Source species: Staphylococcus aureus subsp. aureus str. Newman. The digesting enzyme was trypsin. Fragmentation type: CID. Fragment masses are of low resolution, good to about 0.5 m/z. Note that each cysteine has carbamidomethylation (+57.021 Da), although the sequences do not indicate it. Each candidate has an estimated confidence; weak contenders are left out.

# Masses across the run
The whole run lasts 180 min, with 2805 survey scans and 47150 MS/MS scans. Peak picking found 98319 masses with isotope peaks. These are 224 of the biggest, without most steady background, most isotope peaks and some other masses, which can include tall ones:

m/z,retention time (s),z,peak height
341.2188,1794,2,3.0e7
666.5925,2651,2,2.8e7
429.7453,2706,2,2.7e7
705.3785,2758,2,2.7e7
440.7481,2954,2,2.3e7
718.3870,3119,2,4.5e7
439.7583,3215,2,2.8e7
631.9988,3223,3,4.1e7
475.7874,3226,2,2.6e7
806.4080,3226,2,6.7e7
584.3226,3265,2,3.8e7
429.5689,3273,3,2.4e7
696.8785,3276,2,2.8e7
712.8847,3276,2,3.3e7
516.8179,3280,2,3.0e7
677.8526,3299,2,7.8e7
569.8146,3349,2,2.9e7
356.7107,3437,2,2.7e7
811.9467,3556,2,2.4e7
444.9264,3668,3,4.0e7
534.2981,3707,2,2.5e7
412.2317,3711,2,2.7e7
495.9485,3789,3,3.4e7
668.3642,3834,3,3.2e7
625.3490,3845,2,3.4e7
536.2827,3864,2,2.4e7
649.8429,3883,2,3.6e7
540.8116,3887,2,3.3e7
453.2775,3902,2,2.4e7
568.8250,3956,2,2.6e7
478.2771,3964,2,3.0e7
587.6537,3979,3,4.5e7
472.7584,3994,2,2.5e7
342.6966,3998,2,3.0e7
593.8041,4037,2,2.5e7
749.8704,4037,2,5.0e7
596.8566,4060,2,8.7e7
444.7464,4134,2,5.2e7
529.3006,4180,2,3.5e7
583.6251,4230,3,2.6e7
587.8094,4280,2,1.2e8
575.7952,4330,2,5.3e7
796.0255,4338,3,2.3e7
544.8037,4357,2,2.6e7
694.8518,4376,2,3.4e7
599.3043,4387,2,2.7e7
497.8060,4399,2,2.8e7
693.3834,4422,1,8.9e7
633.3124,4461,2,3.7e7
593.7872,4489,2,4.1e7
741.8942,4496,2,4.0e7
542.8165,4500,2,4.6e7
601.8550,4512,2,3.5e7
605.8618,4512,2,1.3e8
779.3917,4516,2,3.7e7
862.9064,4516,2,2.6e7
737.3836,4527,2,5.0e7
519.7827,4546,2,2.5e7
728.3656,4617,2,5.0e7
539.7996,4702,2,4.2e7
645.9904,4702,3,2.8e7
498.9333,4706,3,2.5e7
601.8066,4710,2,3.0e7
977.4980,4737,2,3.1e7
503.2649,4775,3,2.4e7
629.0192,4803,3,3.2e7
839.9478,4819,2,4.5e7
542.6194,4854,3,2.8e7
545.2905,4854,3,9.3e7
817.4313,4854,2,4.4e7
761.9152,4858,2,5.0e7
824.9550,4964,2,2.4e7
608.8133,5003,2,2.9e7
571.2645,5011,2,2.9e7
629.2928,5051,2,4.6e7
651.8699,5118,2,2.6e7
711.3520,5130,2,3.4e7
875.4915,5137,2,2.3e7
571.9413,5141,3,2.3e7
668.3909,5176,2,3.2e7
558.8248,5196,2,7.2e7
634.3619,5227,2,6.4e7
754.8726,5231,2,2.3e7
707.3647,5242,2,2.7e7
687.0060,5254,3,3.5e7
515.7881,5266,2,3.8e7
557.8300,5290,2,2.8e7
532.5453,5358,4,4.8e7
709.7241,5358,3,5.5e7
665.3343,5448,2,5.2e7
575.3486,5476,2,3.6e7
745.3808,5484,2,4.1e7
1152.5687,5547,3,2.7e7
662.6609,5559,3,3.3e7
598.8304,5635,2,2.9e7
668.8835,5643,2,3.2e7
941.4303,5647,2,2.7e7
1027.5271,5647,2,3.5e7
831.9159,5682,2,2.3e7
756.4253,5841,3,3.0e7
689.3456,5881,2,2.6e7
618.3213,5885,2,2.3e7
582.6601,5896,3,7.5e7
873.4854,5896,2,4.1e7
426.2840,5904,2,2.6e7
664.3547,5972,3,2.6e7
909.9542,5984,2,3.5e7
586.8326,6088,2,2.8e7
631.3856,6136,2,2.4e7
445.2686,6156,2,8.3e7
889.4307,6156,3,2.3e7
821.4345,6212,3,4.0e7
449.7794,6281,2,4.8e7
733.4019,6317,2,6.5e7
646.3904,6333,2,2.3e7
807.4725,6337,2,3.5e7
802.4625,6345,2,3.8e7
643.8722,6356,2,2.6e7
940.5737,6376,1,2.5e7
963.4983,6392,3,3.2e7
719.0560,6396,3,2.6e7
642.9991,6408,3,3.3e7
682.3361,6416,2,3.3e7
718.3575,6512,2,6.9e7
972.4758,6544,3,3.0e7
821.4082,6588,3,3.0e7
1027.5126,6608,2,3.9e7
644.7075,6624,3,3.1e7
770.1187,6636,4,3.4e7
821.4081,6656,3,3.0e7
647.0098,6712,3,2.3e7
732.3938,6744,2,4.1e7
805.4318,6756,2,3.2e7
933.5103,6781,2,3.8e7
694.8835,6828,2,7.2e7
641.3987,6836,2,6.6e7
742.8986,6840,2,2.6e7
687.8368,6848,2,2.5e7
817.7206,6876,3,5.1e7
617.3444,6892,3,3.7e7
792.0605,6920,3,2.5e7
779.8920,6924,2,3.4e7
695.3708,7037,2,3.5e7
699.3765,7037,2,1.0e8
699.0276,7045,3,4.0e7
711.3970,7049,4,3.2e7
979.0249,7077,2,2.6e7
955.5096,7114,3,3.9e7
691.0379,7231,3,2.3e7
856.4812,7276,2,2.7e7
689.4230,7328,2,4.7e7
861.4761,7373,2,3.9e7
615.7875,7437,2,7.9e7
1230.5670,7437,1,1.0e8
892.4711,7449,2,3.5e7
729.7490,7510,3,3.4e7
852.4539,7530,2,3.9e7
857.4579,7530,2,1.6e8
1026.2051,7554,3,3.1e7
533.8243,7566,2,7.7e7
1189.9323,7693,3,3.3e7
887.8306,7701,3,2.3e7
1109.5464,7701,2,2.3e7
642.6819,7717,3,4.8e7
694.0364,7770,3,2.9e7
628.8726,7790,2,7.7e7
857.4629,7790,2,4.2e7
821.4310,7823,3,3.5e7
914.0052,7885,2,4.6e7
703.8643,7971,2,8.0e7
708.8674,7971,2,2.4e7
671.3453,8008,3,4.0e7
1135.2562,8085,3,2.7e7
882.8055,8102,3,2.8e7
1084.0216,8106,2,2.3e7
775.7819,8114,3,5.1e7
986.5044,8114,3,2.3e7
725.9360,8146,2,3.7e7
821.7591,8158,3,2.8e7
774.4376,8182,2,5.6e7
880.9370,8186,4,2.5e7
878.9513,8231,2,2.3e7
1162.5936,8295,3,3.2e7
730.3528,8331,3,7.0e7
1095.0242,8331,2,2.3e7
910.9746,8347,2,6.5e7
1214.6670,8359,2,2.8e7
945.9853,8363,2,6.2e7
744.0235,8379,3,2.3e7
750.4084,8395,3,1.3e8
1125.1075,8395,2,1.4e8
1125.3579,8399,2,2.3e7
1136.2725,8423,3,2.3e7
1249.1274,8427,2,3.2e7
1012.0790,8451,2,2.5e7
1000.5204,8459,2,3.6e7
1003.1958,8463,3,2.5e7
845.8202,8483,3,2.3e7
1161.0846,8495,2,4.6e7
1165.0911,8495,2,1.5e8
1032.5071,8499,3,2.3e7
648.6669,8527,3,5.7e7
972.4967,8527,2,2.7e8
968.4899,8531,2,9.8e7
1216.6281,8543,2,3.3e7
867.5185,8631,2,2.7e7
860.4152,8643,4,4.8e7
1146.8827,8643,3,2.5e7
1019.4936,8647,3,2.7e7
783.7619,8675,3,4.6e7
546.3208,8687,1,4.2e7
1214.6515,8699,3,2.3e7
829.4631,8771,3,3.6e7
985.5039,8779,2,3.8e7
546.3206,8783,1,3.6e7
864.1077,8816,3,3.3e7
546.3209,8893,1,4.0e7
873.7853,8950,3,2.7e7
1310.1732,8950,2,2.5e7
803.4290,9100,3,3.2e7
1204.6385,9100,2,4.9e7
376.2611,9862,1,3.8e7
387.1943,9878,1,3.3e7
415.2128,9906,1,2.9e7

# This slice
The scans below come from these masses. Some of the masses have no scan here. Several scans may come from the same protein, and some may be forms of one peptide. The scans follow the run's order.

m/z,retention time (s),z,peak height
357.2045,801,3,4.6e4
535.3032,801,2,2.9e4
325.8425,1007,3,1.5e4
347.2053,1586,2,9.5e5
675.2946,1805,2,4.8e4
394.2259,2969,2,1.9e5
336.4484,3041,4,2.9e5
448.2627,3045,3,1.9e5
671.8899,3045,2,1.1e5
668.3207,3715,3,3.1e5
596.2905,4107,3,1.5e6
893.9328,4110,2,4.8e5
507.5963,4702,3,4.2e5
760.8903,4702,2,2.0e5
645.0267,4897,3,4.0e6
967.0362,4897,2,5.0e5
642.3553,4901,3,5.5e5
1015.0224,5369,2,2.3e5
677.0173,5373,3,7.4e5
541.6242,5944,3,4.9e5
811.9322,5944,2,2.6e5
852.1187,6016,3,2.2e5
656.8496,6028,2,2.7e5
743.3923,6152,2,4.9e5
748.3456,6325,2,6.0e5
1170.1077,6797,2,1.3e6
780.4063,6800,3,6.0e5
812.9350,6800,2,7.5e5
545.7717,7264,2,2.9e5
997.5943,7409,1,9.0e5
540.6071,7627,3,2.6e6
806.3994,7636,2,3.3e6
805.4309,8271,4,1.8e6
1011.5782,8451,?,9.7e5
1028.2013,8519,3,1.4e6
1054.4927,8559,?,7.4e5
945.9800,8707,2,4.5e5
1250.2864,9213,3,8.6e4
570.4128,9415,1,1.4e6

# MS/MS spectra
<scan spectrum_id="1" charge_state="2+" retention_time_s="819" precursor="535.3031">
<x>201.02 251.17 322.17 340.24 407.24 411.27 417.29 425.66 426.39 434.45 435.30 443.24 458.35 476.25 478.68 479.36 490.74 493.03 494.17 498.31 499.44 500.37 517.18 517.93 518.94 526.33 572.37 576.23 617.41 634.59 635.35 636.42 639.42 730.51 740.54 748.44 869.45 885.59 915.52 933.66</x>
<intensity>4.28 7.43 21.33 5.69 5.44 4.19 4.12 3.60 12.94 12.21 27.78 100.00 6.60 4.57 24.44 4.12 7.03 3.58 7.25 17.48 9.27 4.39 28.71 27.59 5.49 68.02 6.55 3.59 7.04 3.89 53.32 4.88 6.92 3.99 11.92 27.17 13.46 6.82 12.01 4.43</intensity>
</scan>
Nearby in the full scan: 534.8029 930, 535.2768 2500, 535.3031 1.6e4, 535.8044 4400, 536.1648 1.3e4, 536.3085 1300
Proposed peptide: IAHLHSANAK(+8), secure, 99%
Protein: Uncharacterized protein (NWMN_0774, A0A0H3K7P7)
What each peak is:
322.17	b3
340.24	y3
407.24	a4
411.27	y4
417.29	b4-H2O
434.45	y8-H2O++
435.30	b4
443.24	y8++
478.68	y9++
498.31	y5
526.33	precursor-H2O++
572.37	b5
617.41	y6-H2O
635.35	y6
636.42	y6 isotope
748.44	y7
885.59	y8
915.52	b9

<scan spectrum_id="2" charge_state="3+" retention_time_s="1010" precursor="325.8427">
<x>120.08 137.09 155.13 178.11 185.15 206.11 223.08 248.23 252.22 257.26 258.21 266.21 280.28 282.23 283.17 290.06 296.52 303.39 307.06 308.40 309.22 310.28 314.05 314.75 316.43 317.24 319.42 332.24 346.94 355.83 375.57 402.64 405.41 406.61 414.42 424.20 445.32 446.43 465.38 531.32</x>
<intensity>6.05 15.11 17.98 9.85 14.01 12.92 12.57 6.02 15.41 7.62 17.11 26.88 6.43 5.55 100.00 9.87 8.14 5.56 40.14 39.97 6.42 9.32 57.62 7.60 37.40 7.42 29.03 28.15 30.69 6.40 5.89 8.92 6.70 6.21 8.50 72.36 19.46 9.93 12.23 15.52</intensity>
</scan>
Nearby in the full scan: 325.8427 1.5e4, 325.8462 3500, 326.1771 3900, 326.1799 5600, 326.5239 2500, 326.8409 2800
Proposed peptide: GAHQHIFR(+10), probable, 95%
Protein: Replicative DNA helicase (dnaB, A0A0H3K9T5)
What each peak is:
120.08	Imm-F
178.11	b5+++
185.15	y1
248.23	b3-H2O
257.26	b5-H2O++
266.21	b3 or b5++
307.06	y7+++
332.24	y2
355.83	y5++
424.20	y6++
445.32	y3
531.32	b5

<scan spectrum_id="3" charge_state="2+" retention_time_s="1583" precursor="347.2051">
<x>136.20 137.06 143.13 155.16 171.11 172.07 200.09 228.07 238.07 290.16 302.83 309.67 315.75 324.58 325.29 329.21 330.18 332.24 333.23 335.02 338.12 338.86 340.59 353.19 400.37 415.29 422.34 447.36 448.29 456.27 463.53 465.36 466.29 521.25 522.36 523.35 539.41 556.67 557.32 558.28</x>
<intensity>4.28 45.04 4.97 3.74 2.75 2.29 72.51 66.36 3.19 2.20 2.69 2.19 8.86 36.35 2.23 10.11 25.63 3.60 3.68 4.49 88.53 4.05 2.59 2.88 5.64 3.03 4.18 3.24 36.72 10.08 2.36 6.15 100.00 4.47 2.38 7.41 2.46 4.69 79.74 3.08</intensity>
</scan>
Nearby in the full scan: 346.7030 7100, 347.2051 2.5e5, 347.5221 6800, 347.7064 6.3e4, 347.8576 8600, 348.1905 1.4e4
Proposed peptide: AVGVDPK(+8), favoured, 70% / other, outside chance, 30%
Protein: Probable acetyl-CoA acyltransferase (fadA, A0A0H3K6H3), if the peptide is right
What each peak is:
137.06	y1-H2O
143.13	a2
155.16	y1
171.11	b2
200.09	a3
228.07	b3
338.12	precursor-H2O++
466.29	y4
521.25	b6-H2O
523.35	y5
539.41	b6

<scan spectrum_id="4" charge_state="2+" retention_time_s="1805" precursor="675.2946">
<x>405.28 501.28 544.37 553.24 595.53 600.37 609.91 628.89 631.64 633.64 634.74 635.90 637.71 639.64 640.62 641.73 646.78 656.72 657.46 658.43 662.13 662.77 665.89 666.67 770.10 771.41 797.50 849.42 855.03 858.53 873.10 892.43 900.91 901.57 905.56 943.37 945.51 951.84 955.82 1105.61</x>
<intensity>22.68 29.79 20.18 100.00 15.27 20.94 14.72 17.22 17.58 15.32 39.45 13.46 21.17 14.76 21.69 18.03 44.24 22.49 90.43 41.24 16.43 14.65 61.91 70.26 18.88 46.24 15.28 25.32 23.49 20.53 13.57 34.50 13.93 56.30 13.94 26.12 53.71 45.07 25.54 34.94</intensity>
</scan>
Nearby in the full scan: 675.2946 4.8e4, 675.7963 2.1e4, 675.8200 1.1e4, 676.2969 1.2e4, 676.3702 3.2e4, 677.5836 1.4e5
Proposed peptide: MICSSGNVDSNR(+10), secure, 99%
Protein: Replicative DNA helicase (dnaB, A0A0H3K9T5)
What each peak is:
405.28	b3
501.28	y4
553.24	y10++
600.37	y5
609.91	y11++
666.67	precursor-H2O++
771.41	y7
849.42	b8
858.53	y8
945.51	y9
1105.61	y10

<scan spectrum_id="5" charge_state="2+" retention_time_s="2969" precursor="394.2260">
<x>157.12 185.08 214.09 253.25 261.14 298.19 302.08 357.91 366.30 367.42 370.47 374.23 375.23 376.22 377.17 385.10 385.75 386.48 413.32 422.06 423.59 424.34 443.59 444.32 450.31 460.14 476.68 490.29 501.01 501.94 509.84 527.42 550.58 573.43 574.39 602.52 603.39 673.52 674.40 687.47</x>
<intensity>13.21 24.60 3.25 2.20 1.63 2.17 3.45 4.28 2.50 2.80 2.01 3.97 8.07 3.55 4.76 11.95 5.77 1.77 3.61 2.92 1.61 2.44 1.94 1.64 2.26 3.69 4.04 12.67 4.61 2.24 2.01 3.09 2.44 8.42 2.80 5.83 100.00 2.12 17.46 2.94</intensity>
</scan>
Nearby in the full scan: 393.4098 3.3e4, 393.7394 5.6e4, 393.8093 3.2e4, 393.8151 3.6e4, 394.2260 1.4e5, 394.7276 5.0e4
Proposed peptide: LAIDYGK(+8), secure, 98%
Protein: Phosphoribosylformylglycinamidine cyclo-ligase (purM, A6QFS9)
What each peak is:
157.12	a2
185.08	b2
298.19	b3
375.23	y3
385.10	precursor-H2O++
413.32	b4
490.29	y4
603.39	y5
674.40	y6

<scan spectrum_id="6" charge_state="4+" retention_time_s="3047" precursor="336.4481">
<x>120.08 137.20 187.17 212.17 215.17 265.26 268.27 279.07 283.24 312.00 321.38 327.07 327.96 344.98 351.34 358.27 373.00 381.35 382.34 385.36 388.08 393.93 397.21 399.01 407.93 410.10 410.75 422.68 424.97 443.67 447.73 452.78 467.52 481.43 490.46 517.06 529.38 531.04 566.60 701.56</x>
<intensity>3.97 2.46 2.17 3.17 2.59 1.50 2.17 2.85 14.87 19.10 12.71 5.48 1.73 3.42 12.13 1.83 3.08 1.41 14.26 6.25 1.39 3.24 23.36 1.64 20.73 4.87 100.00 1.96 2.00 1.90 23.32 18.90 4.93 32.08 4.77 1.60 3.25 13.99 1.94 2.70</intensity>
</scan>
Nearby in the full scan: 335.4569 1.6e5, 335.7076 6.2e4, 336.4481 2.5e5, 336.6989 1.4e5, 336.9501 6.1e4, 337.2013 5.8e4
Proposed peptide: ILHAEHIFVAGK(+8), secure, 99%
Protein: Uncharacterized protein (NWMN_0534, A0A0H3KB62)
What each peak is:
120.08	Imm-F
137.20	y1-H2O
212.17	y2
283.24	y3
321.38	b8+++ or y9-H2O+++
351.34	b6++
382.34	y4
397.21	b11+++
407.93	b7++
410.75	y11+++
481.43	b8++
490.46	y9++
529.38	y5
531.04	b9++
701.56	b6

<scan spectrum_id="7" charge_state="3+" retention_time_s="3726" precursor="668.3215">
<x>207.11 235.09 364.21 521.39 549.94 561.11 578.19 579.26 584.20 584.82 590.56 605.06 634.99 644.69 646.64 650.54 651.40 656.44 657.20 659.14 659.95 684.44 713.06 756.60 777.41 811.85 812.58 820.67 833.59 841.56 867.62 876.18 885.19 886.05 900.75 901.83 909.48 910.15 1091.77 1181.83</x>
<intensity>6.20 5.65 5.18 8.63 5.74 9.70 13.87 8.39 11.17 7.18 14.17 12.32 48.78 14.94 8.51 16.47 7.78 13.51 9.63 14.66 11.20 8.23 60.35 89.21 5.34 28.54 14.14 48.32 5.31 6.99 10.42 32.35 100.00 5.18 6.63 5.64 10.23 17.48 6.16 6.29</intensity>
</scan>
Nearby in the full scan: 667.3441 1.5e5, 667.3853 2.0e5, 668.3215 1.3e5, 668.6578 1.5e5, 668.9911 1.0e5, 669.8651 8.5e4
Proposed peptide: AYEQSGVNIHAGYEAVER(+10), secure, 99%
Protein: Phosphoribosylformylglycinamidine cyclo-ligase (purM, A6QFS9)
What each peak is:
235.09	b2
364.21	b3
521.39	y9++
561.11	b5-H2O
578.19	y10++
590.56	y16+++
634.99	y11++
644.69	y17+++
684.44	y12++
713.06	y13++
756.60	y14++
811.85	y15-NH3++ or y15-H2O++
820.67	y15++
833.59	y7
876.18	y16-H2O++
885.19	y16++
910.15	b17++

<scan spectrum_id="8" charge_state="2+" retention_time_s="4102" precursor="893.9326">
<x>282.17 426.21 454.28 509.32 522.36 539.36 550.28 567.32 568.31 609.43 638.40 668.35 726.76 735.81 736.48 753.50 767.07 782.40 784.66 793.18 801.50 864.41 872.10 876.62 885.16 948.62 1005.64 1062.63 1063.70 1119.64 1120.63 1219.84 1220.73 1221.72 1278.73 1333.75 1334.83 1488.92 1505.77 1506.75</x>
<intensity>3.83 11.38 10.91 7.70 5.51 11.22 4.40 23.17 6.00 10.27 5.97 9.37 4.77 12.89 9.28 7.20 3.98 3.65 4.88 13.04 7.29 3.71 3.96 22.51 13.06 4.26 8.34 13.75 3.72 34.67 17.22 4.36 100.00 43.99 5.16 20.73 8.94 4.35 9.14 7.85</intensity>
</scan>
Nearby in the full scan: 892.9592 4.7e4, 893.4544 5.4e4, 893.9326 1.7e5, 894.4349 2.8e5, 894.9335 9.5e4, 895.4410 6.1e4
Proposed peptide: AMNHITGGGFYENIPR(+10), secure, 99%
Protein: Phosphoribosylformylglycinamidine cyclo-ligase (purM, A6QFS9)
What each peak is:
282.17	y2
426.21	a4
454.28	b4
509.32	y4
539.36	a5
550.28	b5-NH3
567.32	b5
568.31	b5 isotope
638.40	y5
668.35	b6
735.81	y13++
753.50	b14++
782.40	b8
793.18	y14++ or b15-H2O++
801.50	y6
885.16	precursor-H2O++
948.62	y7
1005.64	y8
1062.63	y9
1063.70	y9 isotope
1119.64	y10
1120.63	y10 isotope
1220.73	y11
1221.72	y11 isotope
1278.73	b12
1333.75	y12
1334.83	y12 isotope
1505.77	b14
1506.75	b14 isotope

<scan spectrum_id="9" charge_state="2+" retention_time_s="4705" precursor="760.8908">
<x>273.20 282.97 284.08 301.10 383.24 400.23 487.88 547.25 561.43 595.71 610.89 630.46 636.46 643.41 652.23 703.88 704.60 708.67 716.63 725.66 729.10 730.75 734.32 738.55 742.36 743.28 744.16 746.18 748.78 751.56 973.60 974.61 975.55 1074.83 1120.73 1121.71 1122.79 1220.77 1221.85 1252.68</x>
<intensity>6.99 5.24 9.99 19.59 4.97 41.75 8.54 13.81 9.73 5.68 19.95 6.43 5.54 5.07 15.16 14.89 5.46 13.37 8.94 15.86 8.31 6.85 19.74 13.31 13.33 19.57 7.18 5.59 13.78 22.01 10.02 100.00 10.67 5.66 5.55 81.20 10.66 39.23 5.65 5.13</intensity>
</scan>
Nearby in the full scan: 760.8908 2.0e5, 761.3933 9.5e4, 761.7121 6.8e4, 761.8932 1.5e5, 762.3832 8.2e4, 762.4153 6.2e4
Proposed peptide: NWVFPIQTHENK(+8), secure, 99%
Protein: Purine nucleoside phosphorylase YlmD (ylmD, Q9ZHA4) (or a close relative)
What each peak is:
273.20	a2
284.08	b2-NH3
301.10	b2
383.24	b3-NH3
400.23	b3
487.88	y8++
547.25	b4
561.43	y9++
610.89	y10++
636.46	y5
703.88	y11++
974.61	y8
975.55	y8 isotope
1121.71	y9
1122.79	y9 isotope
1220.77	y10
1221.85	y10 isotope
1252.68	b10

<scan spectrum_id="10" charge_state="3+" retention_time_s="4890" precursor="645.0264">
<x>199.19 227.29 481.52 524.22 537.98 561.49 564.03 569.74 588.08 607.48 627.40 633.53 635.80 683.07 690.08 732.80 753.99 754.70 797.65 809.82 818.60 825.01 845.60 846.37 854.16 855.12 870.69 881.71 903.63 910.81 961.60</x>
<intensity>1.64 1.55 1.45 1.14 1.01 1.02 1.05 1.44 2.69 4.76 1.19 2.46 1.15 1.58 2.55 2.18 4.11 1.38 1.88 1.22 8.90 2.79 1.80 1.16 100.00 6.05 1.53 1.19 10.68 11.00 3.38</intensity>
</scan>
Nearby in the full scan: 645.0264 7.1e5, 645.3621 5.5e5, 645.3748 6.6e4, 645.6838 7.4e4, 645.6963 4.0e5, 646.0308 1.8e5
Proposed peptide: ILAEQNVEAYQIGHIVK(+8), probable, 90%
Protein: Phosphoribosylformylglycinamidine cyclo-ligase (purM, A6QFS9)
What each peak is:
607.48	y16+++
690.08	y12++
753.99	y13++
818.60	y14++
854.16	y15++
910.81	y16++

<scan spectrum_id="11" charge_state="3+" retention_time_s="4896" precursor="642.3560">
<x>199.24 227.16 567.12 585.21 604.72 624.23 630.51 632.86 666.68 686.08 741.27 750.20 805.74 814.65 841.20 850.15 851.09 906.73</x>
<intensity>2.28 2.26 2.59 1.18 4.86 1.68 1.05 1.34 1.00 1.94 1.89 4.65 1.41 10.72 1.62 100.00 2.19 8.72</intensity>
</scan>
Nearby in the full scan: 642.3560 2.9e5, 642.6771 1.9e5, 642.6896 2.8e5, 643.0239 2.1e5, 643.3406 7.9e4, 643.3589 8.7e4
Relative to scan 10, this peptide measures about 8.01 Da lighter. Shifted by that mass, divided by the ion's charge: scan 10's y13++ to 750.20, y14++ to 814.65, y15++ to 850.15, y16++ to 906.73, y16+++ to 604.72.
Proposed peptide: ILAEQNVEAYQIGHIVK, probable, 90%
Protein: Phosphoribosylformylglycinamidine cyclo-ligase (purM, A6QFS9)
What each peak is:
199.24	a2
227.16	b2
567.12	y15+++
604.72	y16+++
750.20	y13++
814.65	y14++
850.15	y15++
906.73	y16++

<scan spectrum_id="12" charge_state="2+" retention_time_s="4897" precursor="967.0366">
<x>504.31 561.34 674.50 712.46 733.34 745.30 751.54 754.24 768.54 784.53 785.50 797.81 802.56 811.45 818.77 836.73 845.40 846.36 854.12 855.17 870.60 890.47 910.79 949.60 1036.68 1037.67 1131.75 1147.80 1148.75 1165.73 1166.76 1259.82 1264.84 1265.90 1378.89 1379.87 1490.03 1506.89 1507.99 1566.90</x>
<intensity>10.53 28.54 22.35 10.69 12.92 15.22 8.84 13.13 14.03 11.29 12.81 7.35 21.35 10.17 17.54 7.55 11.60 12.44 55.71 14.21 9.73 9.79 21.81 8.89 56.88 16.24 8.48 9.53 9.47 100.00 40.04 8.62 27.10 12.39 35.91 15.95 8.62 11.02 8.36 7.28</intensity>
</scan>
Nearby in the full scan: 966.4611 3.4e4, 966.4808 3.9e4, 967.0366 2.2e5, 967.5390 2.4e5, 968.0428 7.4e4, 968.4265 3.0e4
Same neutral mass as scan 10, in a different charge state and at about the same time. Shared peaks include scan 10's y13++, y14++, y15++ and y16++.
Proposed peptide: ILAEQNVEAYQIGHIVK(+8), secure, 99%
Protein: Phosphoribosylformylglycinamidine cyclo-ligase (purM, A6QFS9)
What each peak is:
504.31	y4
561.34	y5
674.50	y6
751.54	b7-NH3
754.24	y13++
768.54	b7
784.53	y7-H2O
785.50	y7-NH3
802.56	y7
818.77	y14++
854.12	y15++
910.79	y16++
1036.68	y9
1037.67	y9 isotope
1131.75	b10
1147.80	y10-H2O
1165.73	y10
1166.76	y10 isotope
1259.82	b11
1264.84	y11
1265.90	y11 isotope
1378.89	y12
1379.87	y12 isotope
1506.89	y13
1507.99	y13 isotope
1566.90	b14

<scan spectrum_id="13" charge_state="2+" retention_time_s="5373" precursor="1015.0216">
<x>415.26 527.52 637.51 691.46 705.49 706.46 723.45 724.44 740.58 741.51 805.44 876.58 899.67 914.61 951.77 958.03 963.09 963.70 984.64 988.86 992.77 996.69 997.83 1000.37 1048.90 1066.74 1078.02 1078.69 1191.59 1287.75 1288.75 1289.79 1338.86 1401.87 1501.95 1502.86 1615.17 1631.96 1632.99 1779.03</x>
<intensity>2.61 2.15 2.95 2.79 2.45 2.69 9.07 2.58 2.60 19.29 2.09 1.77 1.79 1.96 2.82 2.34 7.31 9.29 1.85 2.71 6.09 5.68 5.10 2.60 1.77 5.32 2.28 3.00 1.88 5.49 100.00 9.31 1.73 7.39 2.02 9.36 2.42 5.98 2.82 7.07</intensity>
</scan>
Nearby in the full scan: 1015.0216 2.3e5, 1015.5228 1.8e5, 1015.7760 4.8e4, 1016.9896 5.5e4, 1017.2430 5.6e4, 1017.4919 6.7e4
Proposed peptide: NK(+8)FETLPIDSANYIETR(+10), secure, 99%
Protein: Purine nucleoside phosphorylase YlmD (ylmD, Q9ZHA4) (or a close relative)
What each peak is:
415.26	y3
527.52	b4
691.46	y5
723.45	b6-H2O
741.51	b6
805.44	y6
876.58	y7
951.77	b8
963.70	y8
1066.74	b9
1078.69	y9
1288.75	y11
1289.79	y11 isotope
1338.86	b12
1401.87	y12
1501.95	b13
1502.86	y13
1631.96	y14
1632.99	y14 isotope
1779.03	y15

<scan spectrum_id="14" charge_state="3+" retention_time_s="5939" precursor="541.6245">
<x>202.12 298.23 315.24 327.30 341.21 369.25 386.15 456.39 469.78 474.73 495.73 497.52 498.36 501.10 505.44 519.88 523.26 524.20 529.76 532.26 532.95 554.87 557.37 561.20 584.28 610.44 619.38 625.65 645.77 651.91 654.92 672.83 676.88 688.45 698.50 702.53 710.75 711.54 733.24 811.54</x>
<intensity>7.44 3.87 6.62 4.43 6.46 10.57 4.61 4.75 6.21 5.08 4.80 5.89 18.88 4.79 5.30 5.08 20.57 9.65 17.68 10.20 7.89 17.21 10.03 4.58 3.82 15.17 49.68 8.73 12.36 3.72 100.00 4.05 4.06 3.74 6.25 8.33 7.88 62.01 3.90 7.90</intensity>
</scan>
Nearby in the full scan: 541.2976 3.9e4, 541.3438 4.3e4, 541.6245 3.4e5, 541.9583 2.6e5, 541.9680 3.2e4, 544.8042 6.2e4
Proposed peptide: SNLAELGHIMTLASR(+10), secure, 99%
Protein: Diacylglycerol kinase (dagK, A6QIC6)
What each peak is:
202.12	b2
298.23	b3-NH3
315.24	b3
369.25	b4-NH3
386.15	b4
456.39	y4
469.78	y8++
498.36	y9++
554.87	y10++
557.37	y5
584.28	b11++
610.44	b6-H2O or y11-H2O++
619.38	y11++
654.92	y12++
688.45	y6
702.53	y13-H2O++
711.54	y13++

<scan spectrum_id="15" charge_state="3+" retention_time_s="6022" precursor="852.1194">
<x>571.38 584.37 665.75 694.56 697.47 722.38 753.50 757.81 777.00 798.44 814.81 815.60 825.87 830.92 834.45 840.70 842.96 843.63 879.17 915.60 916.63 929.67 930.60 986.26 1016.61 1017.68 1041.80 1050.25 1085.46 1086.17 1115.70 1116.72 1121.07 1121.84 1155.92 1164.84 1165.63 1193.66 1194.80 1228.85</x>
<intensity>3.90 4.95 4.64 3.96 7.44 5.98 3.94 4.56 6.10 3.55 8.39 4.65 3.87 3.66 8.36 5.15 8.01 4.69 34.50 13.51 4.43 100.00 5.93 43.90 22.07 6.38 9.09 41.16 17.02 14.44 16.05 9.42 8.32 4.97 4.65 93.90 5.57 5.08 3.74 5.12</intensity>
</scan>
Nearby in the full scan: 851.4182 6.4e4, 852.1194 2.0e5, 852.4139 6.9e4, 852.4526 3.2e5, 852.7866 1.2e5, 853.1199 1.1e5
Proposed peptide: IISAAQITGANAIHPGYGFLSESTK(+8), secure, 99%
Protein: Acetyl-CoA biotin carboxylase (accC, A0A0H3KD25)
What each peak is:
584.37	b6
665.75	y12++
697.47	b7
722.38	y13++
757.81	y14++
798.44	b8
814.81	y15++ or y24+++
879.17	y17++
929.67	y18++
986.26	y19++
1041.80	b21++ or y20-NH3++
1050.25	y20++
1085.46	y21++
1121.07	y22++
1164.84	y23++
1193.66	y11
1194.80	y11 isotope

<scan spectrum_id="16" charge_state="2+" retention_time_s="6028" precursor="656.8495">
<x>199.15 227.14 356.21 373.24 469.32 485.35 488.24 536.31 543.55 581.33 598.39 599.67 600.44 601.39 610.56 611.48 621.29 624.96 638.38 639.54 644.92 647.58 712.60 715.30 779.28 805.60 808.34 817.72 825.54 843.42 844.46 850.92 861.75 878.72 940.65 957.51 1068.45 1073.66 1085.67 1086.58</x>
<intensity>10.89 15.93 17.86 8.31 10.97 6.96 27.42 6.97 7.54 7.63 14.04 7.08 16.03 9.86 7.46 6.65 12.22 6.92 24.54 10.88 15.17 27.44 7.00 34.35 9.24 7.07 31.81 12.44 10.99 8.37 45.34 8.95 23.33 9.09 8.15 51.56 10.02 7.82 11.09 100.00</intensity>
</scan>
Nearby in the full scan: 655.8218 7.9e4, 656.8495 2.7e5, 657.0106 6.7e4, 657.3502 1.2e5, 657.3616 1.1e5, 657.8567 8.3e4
Proposed peptide: LLELENIDMSK(+8), secure, 99%
Protein: Methylated-DNA--protein-cysteine methyltransferase (NWMN_2447, A0A0H3KF63)
What each peak is:
199.15	a2
227.14	b2
356.21	b3
373.24	y3
469.32	b4
488.24	y4
581.33	b5-NH3
598.39	b5
600.44	y10++
712.60	b6
715.30	y6
825.54	b7
844.46	y7
940.65	b8
957.51	y8
1068.45	y9-H2O
1086.58	y9

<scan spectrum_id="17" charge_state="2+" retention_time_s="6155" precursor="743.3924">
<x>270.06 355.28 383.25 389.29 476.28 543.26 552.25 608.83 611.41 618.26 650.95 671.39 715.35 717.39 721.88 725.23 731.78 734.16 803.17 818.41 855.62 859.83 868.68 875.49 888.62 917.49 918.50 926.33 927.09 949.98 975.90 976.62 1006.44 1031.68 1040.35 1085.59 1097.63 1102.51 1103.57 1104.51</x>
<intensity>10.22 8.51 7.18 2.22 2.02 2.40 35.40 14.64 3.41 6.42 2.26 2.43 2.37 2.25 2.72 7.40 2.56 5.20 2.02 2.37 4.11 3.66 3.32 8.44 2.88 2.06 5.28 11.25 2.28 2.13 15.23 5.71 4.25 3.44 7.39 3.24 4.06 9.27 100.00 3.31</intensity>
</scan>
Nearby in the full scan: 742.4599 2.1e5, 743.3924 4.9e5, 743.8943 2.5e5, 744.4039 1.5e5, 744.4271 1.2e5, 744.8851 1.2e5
Proposed peptide: LGVIPMGTVNDFGR(+10), secure, 99%
Protein: Diacylglycerol kinase (dagK, A6QIC6)
What each peak is:
270.06	b3
355.28	a4
383.25	b4
389.29	y3
552.25	y10++
608.83	y11++
611.41	b6
618.26	y5
717.39	y6
818.41	y7
868.68	b9
875.49	y8
1006.44	y9
1085.59	y10-H2O
1097.63	b11
1103.57	y10
1104.51	y10 isotope

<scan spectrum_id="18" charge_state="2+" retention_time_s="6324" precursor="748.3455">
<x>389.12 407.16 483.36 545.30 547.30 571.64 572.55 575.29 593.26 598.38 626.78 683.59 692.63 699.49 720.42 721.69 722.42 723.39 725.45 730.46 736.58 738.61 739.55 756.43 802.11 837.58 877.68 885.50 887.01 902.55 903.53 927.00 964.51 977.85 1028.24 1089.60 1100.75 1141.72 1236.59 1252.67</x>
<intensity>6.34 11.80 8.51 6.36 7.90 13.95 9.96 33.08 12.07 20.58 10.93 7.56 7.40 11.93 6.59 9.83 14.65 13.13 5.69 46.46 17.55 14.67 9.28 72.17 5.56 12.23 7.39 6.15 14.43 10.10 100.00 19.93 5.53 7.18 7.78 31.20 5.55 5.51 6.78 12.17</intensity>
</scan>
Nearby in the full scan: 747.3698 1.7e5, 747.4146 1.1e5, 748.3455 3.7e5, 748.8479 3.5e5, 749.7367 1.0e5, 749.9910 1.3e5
Proposed peptide: ENYWFGTDQLGR(+10), secure, 99%
Protein: Oligopeptide ABC transporter, permease protein (oppC, A0A0H3K733)
What each peak is:
389.12	b3-H2O
407.16	b3
483.36	y4
545.30	y9++
575.29	b4-H2O
593.26	b4
598.38	y5
626.78	y10++
699.49	y6
722.42	b5-H2O
756.43	y7
885.50	y8-H2O
903.53	y8
1089.60	y9
1236.59	b10-H2O
1252.67	y10

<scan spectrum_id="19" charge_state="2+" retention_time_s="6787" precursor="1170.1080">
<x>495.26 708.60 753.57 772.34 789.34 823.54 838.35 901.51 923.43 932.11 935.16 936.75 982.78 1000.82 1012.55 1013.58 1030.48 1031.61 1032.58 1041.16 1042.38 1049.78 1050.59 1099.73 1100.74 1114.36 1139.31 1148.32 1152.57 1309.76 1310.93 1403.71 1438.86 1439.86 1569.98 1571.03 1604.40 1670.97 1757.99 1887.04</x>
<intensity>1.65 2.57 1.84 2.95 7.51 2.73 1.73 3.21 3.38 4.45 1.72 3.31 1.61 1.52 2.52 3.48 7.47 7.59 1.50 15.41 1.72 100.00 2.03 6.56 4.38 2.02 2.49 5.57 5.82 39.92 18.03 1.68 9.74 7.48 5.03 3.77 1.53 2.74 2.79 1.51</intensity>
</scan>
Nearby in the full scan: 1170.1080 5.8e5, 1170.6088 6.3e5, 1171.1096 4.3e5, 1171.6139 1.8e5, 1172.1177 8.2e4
Proposed peptide: LQPENSTMEPIYLDNVAVIGK(+8), secure, 99%
Protein: LexA repressor (lexA, A6QGP1)
What each peak is:
708.60	y7
823.54	y8
901.51	b8
1012.55	b9-H2O
1013.58	b9-NH3
1030.48	b9
1049.78	y19++
1099.73	y10
1100.74	y10 isotope
1309.76	y12
1310.93	y12 isotope
1403.71	b12
1438.86	y13
1439.86	y13 isotope
1569.98	y14
1571.03	y14 isotope
1670.97	y15
1757.99	y16

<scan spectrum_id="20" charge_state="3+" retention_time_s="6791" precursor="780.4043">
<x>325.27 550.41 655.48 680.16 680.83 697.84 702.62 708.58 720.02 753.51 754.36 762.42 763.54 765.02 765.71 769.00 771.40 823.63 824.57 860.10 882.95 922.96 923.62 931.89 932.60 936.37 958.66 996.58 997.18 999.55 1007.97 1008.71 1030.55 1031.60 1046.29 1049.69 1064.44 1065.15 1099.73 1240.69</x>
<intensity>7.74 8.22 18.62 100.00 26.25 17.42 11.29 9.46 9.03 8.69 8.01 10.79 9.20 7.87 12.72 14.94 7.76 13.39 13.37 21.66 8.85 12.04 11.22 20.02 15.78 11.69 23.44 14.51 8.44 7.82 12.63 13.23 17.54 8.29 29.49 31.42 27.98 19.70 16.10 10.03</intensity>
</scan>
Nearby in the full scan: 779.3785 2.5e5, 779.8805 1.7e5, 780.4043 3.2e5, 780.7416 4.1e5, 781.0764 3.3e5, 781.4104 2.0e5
The same neutral mass as scan 19, at another charge and at about the same time. Shared peaks include scan 19's b9, y7, y8, y10 and y19++.
Proposed peptide: LQPENSTMEPIYLDNVAVIGK(+8), probable, 90%
Protein: LexA repressor (lexA, A6QGP1)
What each peak is:
325.27	y3
550.41	y10++
655.48	y12++
702.62	b12++
708.58	y7
720.02	y13++
753.51	b7-NH3
823.63	y8
922.96	b16++
936.37	y17++ or y9
958.66	b17++
1007.97	b18++
1030.55	b9
1031.60	b9 isotope
1049.69	y19++
1099.73	y10
1240.69	b11

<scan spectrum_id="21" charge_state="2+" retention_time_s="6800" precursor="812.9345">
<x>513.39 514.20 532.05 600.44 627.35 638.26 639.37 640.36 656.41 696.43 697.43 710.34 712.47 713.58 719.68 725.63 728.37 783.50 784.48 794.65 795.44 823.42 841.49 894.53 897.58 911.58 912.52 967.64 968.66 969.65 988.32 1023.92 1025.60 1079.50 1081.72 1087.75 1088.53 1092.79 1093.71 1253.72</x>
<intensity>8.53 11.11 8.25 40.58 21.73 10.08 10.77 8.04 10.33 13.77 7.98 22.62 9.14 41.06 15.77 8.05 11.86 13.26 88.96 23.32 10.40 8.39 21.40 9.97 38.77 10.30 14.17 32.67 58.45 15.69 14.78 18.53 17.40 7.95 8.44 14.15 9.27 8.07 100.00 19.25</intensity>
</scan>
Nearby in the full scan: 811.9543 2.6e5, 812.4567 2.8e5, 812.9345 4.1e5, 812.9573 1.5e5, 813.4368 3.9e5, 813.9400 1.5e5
Proposed peptide: ELECPVIALSQLSR(+10), secure, 99%
Protein: Replicative DNA helicase (dnaB, A0A0H3K9T5)
What each peak is:
513.39	y4
514.20	b4-H2O
600.44	y5
627.35	y11++
696.43	y6-NH3
697.43	y6-NH3 isotope
710.34	b6-H2O
713.58	y6
728.37	b6
784.48	y7
823.42	b7-H2O
841.49	b7
894.53	b8-H2O
897.58	y8
912.52	b8
1025.60	b9
1093.71	y10
1253.72	y11

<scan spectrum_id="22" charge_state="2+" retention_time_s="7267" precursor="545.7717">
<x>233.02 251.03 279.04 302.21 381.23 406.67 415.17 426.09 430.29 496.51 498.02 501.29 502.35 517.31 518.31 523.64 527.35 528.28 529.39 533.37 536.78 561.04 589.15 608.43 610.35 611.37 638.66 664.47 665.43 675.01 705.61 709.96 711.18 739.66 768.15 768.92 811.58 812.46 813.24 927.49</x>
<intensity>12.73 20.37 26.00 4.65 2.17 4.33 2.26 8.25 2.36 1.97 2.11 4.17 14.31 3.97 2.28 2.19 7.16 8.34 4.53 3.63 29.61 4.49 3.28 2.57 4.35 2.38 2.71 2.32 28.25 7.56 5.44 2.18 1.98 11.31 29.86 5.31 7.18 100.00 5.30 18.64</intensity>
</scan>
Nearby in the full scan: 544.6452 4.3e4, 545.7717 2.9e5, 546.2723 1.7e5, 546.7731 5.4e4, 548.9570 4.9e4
Proposed peptide: YDFYSIFK(+8), secure, 99%
Protein: ABC-2 type transport system permease protein (NWMN_1866, A0A0H3K9B5)
What each peak is:
251.03	a2
279.04	b2
302.21	y2
415.17	y3
426.09	b3
502.35	y4
536.78	precursor-H2O++
589.15	b4
665.43	y5
812.46	y6
927.49	y7

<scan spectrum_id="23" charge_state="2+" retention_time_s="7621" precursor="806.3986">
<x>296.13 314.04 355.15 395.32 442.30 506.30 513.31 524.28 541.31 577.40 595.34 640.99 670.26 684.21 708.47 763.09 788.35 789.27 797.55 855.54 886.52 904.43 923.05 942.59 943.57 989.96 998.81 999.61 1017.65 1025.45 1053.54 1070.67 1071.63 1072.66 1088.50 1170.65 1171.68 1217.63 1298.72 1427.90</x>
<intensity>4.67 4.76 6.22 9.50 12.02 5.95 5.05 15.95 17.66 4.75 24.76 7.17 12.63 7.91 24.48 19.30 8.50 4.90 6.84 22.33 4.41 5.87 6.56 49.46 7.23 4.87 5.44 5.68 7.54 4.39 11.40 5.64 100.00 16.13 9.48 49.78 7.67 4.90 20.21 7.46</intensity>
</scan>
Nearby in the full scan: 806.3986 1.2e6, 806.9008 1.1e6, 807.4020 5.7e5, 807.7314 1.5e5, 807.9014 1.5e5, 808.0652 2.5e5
Proposed peptide: SPEQVESFLAETFK, secure, 99%
Protein: Uncharacterized protein (NWMN_0774, A0A0H3K7P7)
What each peak is:
296.13	b3-H2O
395.32	y3
442.30	b4
506.30	y4-H2O
513.31	a5
524.28	b5-NH3 or y4
541.31	b5
577.40	y5-H2O
595.34	y5
640.99	y11-H2O++
670.26	b6
708.47	y6
763.09	y13++
797.55	precursor-H2O++
855.54	y7
886.52	b8-H2O
904.43	b8
942.59	y8
943.57	y8 isotope
999.61	b9-H2O
1017.65	b9
1053.54	y9-H2O
1070.67	b10-H2O
1071.63	y9
1072.66	y9 isotope
1088.50	b10
1170.65	y10
1171.68	y10 isotope
1217.63	b11
1298.72	y11
1427.90	y12

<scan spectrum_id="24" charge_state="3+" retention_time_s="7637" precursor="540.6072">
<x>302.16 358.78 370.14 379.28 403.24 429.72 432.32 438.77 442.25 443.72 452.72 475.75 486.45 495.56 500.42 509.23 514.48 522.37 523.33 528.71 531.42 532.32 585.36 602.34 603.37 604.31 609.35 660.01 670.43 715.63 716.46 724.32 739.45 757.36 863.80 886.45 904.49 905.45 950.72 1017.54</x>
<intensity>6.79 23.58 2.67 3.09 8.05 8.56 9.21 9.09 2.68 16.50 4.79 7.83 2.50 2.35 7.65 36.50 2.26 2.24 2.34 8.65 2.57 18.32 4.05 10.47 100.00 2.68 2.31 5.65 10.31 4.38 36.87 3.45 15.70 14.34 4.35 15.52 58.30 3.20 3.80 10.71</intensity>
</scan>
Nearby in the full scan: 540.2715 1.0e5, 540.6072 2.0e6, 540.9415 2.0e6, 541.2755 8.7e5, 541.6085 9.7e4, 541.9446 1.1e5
Against scan 23, this peptide measures about 8.02 Da heavier. Recurring here: that scan's b4, b6, b8 and b9. Moved by the same mass: scan 23's y3 to 403.24, y5 to 603.37, y6 to 716.46.
Proposed peptide: SPEQVESFLAETFK(+8), secure, 99%
Protein: Uncharacterized protein (NWMN_0774, A0A0H3K7P7)
What each peak is:
358.78	y6++
379.28	b7++
403.24	y3
432.32	y7++
442.25	b4
443.72	b8-H2O++
452.72	b8++
475.75	y8++
500.42	b9-H2O++
509.23	b9++
523.33	b5-H2O
531.42	y9-H2O++
532.32	y4
585.36	y5-H2O
603.37	y5
604.31	y5 isotope
609.35	b11++
660.01	b12++
670.43	b6
716.46	y6
739.45	b7-H2O
757.36	b7
886.45	b8-H2O
904.49	b8
905.45	b8 isotope
1017.54	b9

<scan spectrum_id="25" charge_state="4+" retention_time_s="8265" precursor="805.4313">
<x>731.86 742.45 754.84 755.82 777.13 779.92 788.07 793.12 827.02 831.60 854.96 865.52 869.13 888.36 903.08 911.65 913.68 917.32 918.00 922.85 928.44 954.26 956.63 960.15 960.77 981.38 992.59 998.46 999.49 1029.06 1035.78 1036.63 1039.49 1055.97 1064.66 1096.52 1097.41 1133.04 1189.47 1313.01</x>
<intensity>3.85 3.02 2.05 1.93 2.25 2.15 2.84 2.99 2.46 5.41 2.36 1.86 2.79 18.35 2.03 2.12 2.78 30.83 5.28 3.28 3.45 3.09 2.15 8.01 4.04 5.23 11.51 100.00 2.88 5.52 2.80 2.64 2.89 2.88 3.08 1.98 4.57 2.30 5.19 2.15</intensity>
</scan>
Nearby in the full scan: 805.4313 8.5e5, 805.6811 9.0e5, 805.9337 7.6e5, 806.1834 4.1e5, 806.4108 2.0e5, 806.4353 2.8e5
Proposed peptide: K(+8)LINESGIDLASNFDNR(+10)PFIDVFLEPTK(+8), favoured, 70% / other, outside chance, 30%
Protein: Phosphoribosylformylglycinamidine cyclo-ligase (purM, A6QFS9), if the peptide is right
What each peak is:
742.45	y6
854.96	y14++
956.63	y8
1029.06	y17++
1064.66	y18++

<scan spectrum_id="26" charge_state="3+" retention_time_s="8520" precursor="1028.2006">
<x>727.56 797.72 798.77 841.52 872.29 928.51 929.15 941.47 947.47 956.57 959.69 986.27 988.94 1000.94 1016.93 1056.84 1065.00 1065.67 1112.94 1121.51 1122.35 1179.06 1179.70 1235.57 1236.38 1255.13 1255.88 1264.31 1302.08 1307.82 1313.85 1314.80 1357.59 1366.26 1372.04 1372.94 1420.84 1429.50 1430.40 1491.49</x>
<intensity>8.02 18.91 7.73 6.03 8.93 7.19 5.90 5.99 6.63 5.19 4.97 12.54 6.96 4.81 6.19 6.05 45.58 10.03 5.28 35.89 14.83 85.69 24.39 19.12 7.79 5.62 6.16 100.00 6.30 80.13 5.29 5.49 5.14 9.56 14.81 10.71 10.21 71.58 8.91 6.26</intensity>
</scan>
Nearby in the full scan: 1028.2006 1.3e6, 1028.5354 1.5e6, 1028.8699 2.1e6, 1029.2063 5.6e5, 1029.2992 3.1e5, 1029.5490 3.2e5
Proposed peptide: LINESGIDLASNFDNR(+10)PFIDVFLEPTK(+8), probable, 90%
Protein: Phosphoribosylformylglycinamidine cyclo-ligase (purM, A6QFS9)
What each peak is:
727.56	b7
797.72	y13++
841.52	y7
928.51	y15++
956.57	y8
1065.00	y18++
1121.51	b20++ or y19++
1179.06	y20++
1235.57	y21++ or b22-H2O++
1313.85	y11
1314.80	y11 isotope
1372.04	y24++

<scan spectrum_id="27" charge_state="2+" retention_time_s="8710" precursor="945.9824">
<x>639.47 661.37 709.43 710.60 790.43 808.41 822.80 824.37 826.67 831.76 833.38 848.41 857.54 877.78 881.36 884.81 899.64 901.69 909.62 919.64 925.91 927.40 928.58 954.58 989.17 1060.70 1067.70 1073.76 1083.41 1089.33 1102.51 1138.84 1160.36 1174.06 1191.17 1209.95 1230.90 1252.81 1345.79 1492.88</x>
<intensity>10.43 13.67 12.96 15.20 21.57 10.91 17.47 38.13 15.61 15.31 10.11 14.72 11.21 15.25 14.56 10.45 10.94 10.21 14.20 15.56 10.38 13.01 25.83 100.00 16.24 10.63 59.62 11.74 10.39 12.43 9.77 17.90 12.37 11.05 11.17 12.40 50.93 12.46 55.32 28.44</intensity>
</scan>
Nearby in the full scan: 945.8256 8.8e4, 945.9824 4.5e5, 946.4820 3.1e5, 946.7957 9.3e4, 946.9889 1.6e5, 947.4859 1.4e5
Proposed peptide: VLDAFDYIPFAYLTDK, secure, 99%
Protein: ABC-2 type transport system permease protein (NWMN_1866, A0A0H3K9B5)
What each peak is:
639.47	y5
661.37	b6
710.60	y6
824.37	b7
857.54	y7
919.64	b8-H2O
954.58	y8
1067.70	y9
1230.90	y10
1252.81	b11
1345.79	y11
1492.88	y12

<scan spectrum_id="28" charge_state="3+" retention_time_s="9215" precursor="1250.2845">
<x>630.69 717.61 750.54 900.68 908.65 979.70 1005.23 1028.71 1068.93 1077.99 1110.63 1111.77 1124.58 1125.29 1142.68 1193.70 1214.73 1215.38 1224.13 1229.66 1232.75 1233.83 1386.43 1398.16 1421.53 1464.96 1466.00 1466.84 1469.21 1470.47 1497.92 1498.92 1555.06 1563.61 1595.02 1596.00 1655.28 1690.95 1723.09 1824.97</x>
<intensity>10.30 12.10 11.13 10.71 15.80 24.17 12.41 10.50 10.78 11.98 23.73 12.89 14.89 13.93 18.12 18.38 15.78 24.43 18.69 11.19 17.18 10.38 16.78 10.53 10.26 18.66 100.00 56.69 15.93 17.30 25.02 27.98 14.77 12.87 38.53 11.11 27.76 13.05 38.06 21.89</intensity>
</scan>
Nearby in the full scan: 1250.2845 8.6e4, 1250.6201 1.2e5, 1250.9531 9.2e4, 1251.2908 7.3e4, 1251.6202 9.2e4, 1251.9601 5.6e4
Proposed peptide: HDSIGIDAVAMCVNDILTTGAEPLYFLDYIATNK(+8), probable, 90%
Protein: Phosphoribosylformylglycinamidine cyclo-ligase (purM, A6QFS9)
What each peak is:
717.61	y6
908.65	b9
979.70	b10
1005.23	b19-H2O++
1110.63	b11
1111.77	b11 isotope
1142.68	b22++
1421.53	y25++
1466.00	y12
1466.84	y12 isotope
1555.06	y28-H2O++
1595.02	y13
1596.00	y13 isotope
1655.28	b30++
1723.09	y15
1824.97	b17

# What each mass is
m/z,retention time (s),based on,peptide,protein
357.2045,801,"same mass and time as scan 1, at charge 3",IAHLHSANAK(+8),Uncharacterized protein (A0A0H3K7P7)
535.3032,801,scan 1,IAHLHSANAK(+8),Uncharacterized protein (A0A0H3K7P7)
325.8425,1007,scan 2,GAHQHIFR(+10),dnaB
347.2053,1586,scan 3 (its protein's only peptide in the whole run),AVGVDPK(+8) (uncertain),"fadA, if the peptide is right (rests on one peptide)"
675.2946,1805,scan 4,MICSSGNVDSNR(+10),dnaB
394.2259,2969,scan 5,LAIDYGK(+8),purM
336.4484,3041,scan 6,ILHAEHIFVAGK(+8),Uncharacterized protein (A0A0H3KB62)
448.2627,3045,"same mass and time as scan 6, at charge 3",ILHAEHIFVAGK(+8),Uncharacterized protein (A0A0H3KB62)
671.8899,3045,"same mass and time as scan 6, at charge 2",ILHAEHIFVAGK(+8),Uncharacterized protein (A0A0H3KB62)
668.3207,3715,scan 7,AYEQSGVNIHAGYEAVER(+10),purM
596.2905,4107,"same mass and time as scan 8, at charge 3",AMNHITGGGFYENIPR(+10),purM
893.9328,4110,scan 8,AMNHITGGGFYENIPR(+10),purM
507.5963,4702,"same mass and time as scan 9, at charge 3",NWVFPIQTHENK(+8),ylmD (or a close relative)
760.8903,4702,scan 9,NWVFPIQTHENK(+8),ylmD (or a close relative)
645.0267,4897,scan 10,ILAEQNVEAYQIGHIVK(+8),purM
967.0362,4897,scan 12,ILAEQNVEAYQIGHIVK(+8),purM
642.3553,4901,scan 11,ILAEQNVEAYQIGHIVK,purM
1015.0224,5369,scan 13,NK(+8)FETLPIDSANYIETR(+10),ylmD (or a close relative)
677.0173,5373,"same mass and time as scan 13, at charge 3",NK(+8)FETLPIDSANYIETR(+10),ylmD (or a close relative)
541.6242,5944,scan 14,SNLAELGHIMTLASR(+10),dagK
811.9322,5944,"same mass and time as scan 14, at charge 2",SNLAELGHIMTLASR(+10),dagK
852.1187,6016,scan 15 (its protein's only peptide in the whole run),IISAAQITGANAIHPGYGFLSESTK(+8),accC (rests on one peptide)
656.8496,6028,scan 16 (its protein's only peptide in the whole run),LLELENIDMSK(+8),Methylated-DNA--protein-cysteine methyltransferase (A0A0H3KF63) (rests on one peptide)
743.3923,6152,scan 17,LGVIPMGTVNDFGR(+10),dagK
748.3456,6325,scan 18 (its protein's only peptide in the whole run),ENYWFGTDQLGR(+10),oppC (rests on one peptide)
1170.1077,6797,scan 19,LQPENSTMEPIYLDNVAVIGK(+8),lexA
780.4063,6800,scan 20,LQPENSTMEPIYLDNVAVIGK(+8),lexA
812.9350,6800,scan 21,ELECPVIALSQLSR(+10),dnaB
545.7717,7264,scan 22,YDFYSIFK(+8),ABC-2 type transport system permease protein (A0A0H3K9B5)
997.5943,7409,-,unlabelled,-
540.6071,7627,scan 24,SPEQVESFLAETFK(+8),Uncharacterized protein (A0A0H3K7P7)
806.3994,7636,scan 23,SPEQVESFLAETFK,Uncharacterized protein (A0A0H3K7P7)
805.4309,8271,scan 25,K(+8)LINESGIDLASNFDNR(+10)PFIDVFLEPTK(+8) (uncertain),"purM, if the peptide is right"
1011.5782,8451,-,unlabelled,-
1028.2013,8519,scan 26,LINESGIDLASNFDNR(+10)PFIDVFLEPTK(+8),purM
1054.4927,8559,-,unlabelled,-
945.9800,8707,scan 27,VLDAFDYIPFAYLTDK,ABC-2 type transport system permease protein (A0A0H3K9B5)
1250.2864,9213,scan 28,HDSIGIDAVAMCVNDILTTGAEPLYFLDYIATNK(+8),purM
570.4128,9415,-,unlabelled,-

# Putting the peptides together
- Scans 1, 23 and 24: 2 peptides of Uncharacterized protein (NWMN_0774, A0A0H3K7P7). These scans cover residues 83-106 of its 106 residues.
- Scans 2, 4 and 21: 3 peptides of Replicative DNA helicase (dnaB, A0A0H3K9T5). These scans cover residues 46-53, 252-263 and 354-367 of its 466 residues.
- Scans 5, 7, 8, 10, 11, 12, 26 and 28: 6 peptides of Phosphoribosylformylglycinamidine cyclo-ligase (purM, A6QFS9). These scans cover residues 4-21, 70-110, 197-223, 240-255 and 315-331 of its 342 residues. Scan 25 may belong here too.
- Scans 9 and 13: 2 peptides of Purine nucleoside phosphorylase YlmD (ylmD, Q9ZHA4). These scans cover residues 71-82 and 186-202 of its 263 residues. Each could also come from a close relative.
- Scans 14 and 17: 2 peptides of Diacylglycerol kinase (dagK, A6QIC6). These scans cover residues 87-100 and 227-241 of its 315 residues.
- Scans 22 and 27: 2 peptides of ABC-2 type transport system permease protein (NWMN_1866, A0A0H3K9B5). These scans cover residues 9-16 and 195-210 of its 246 residues.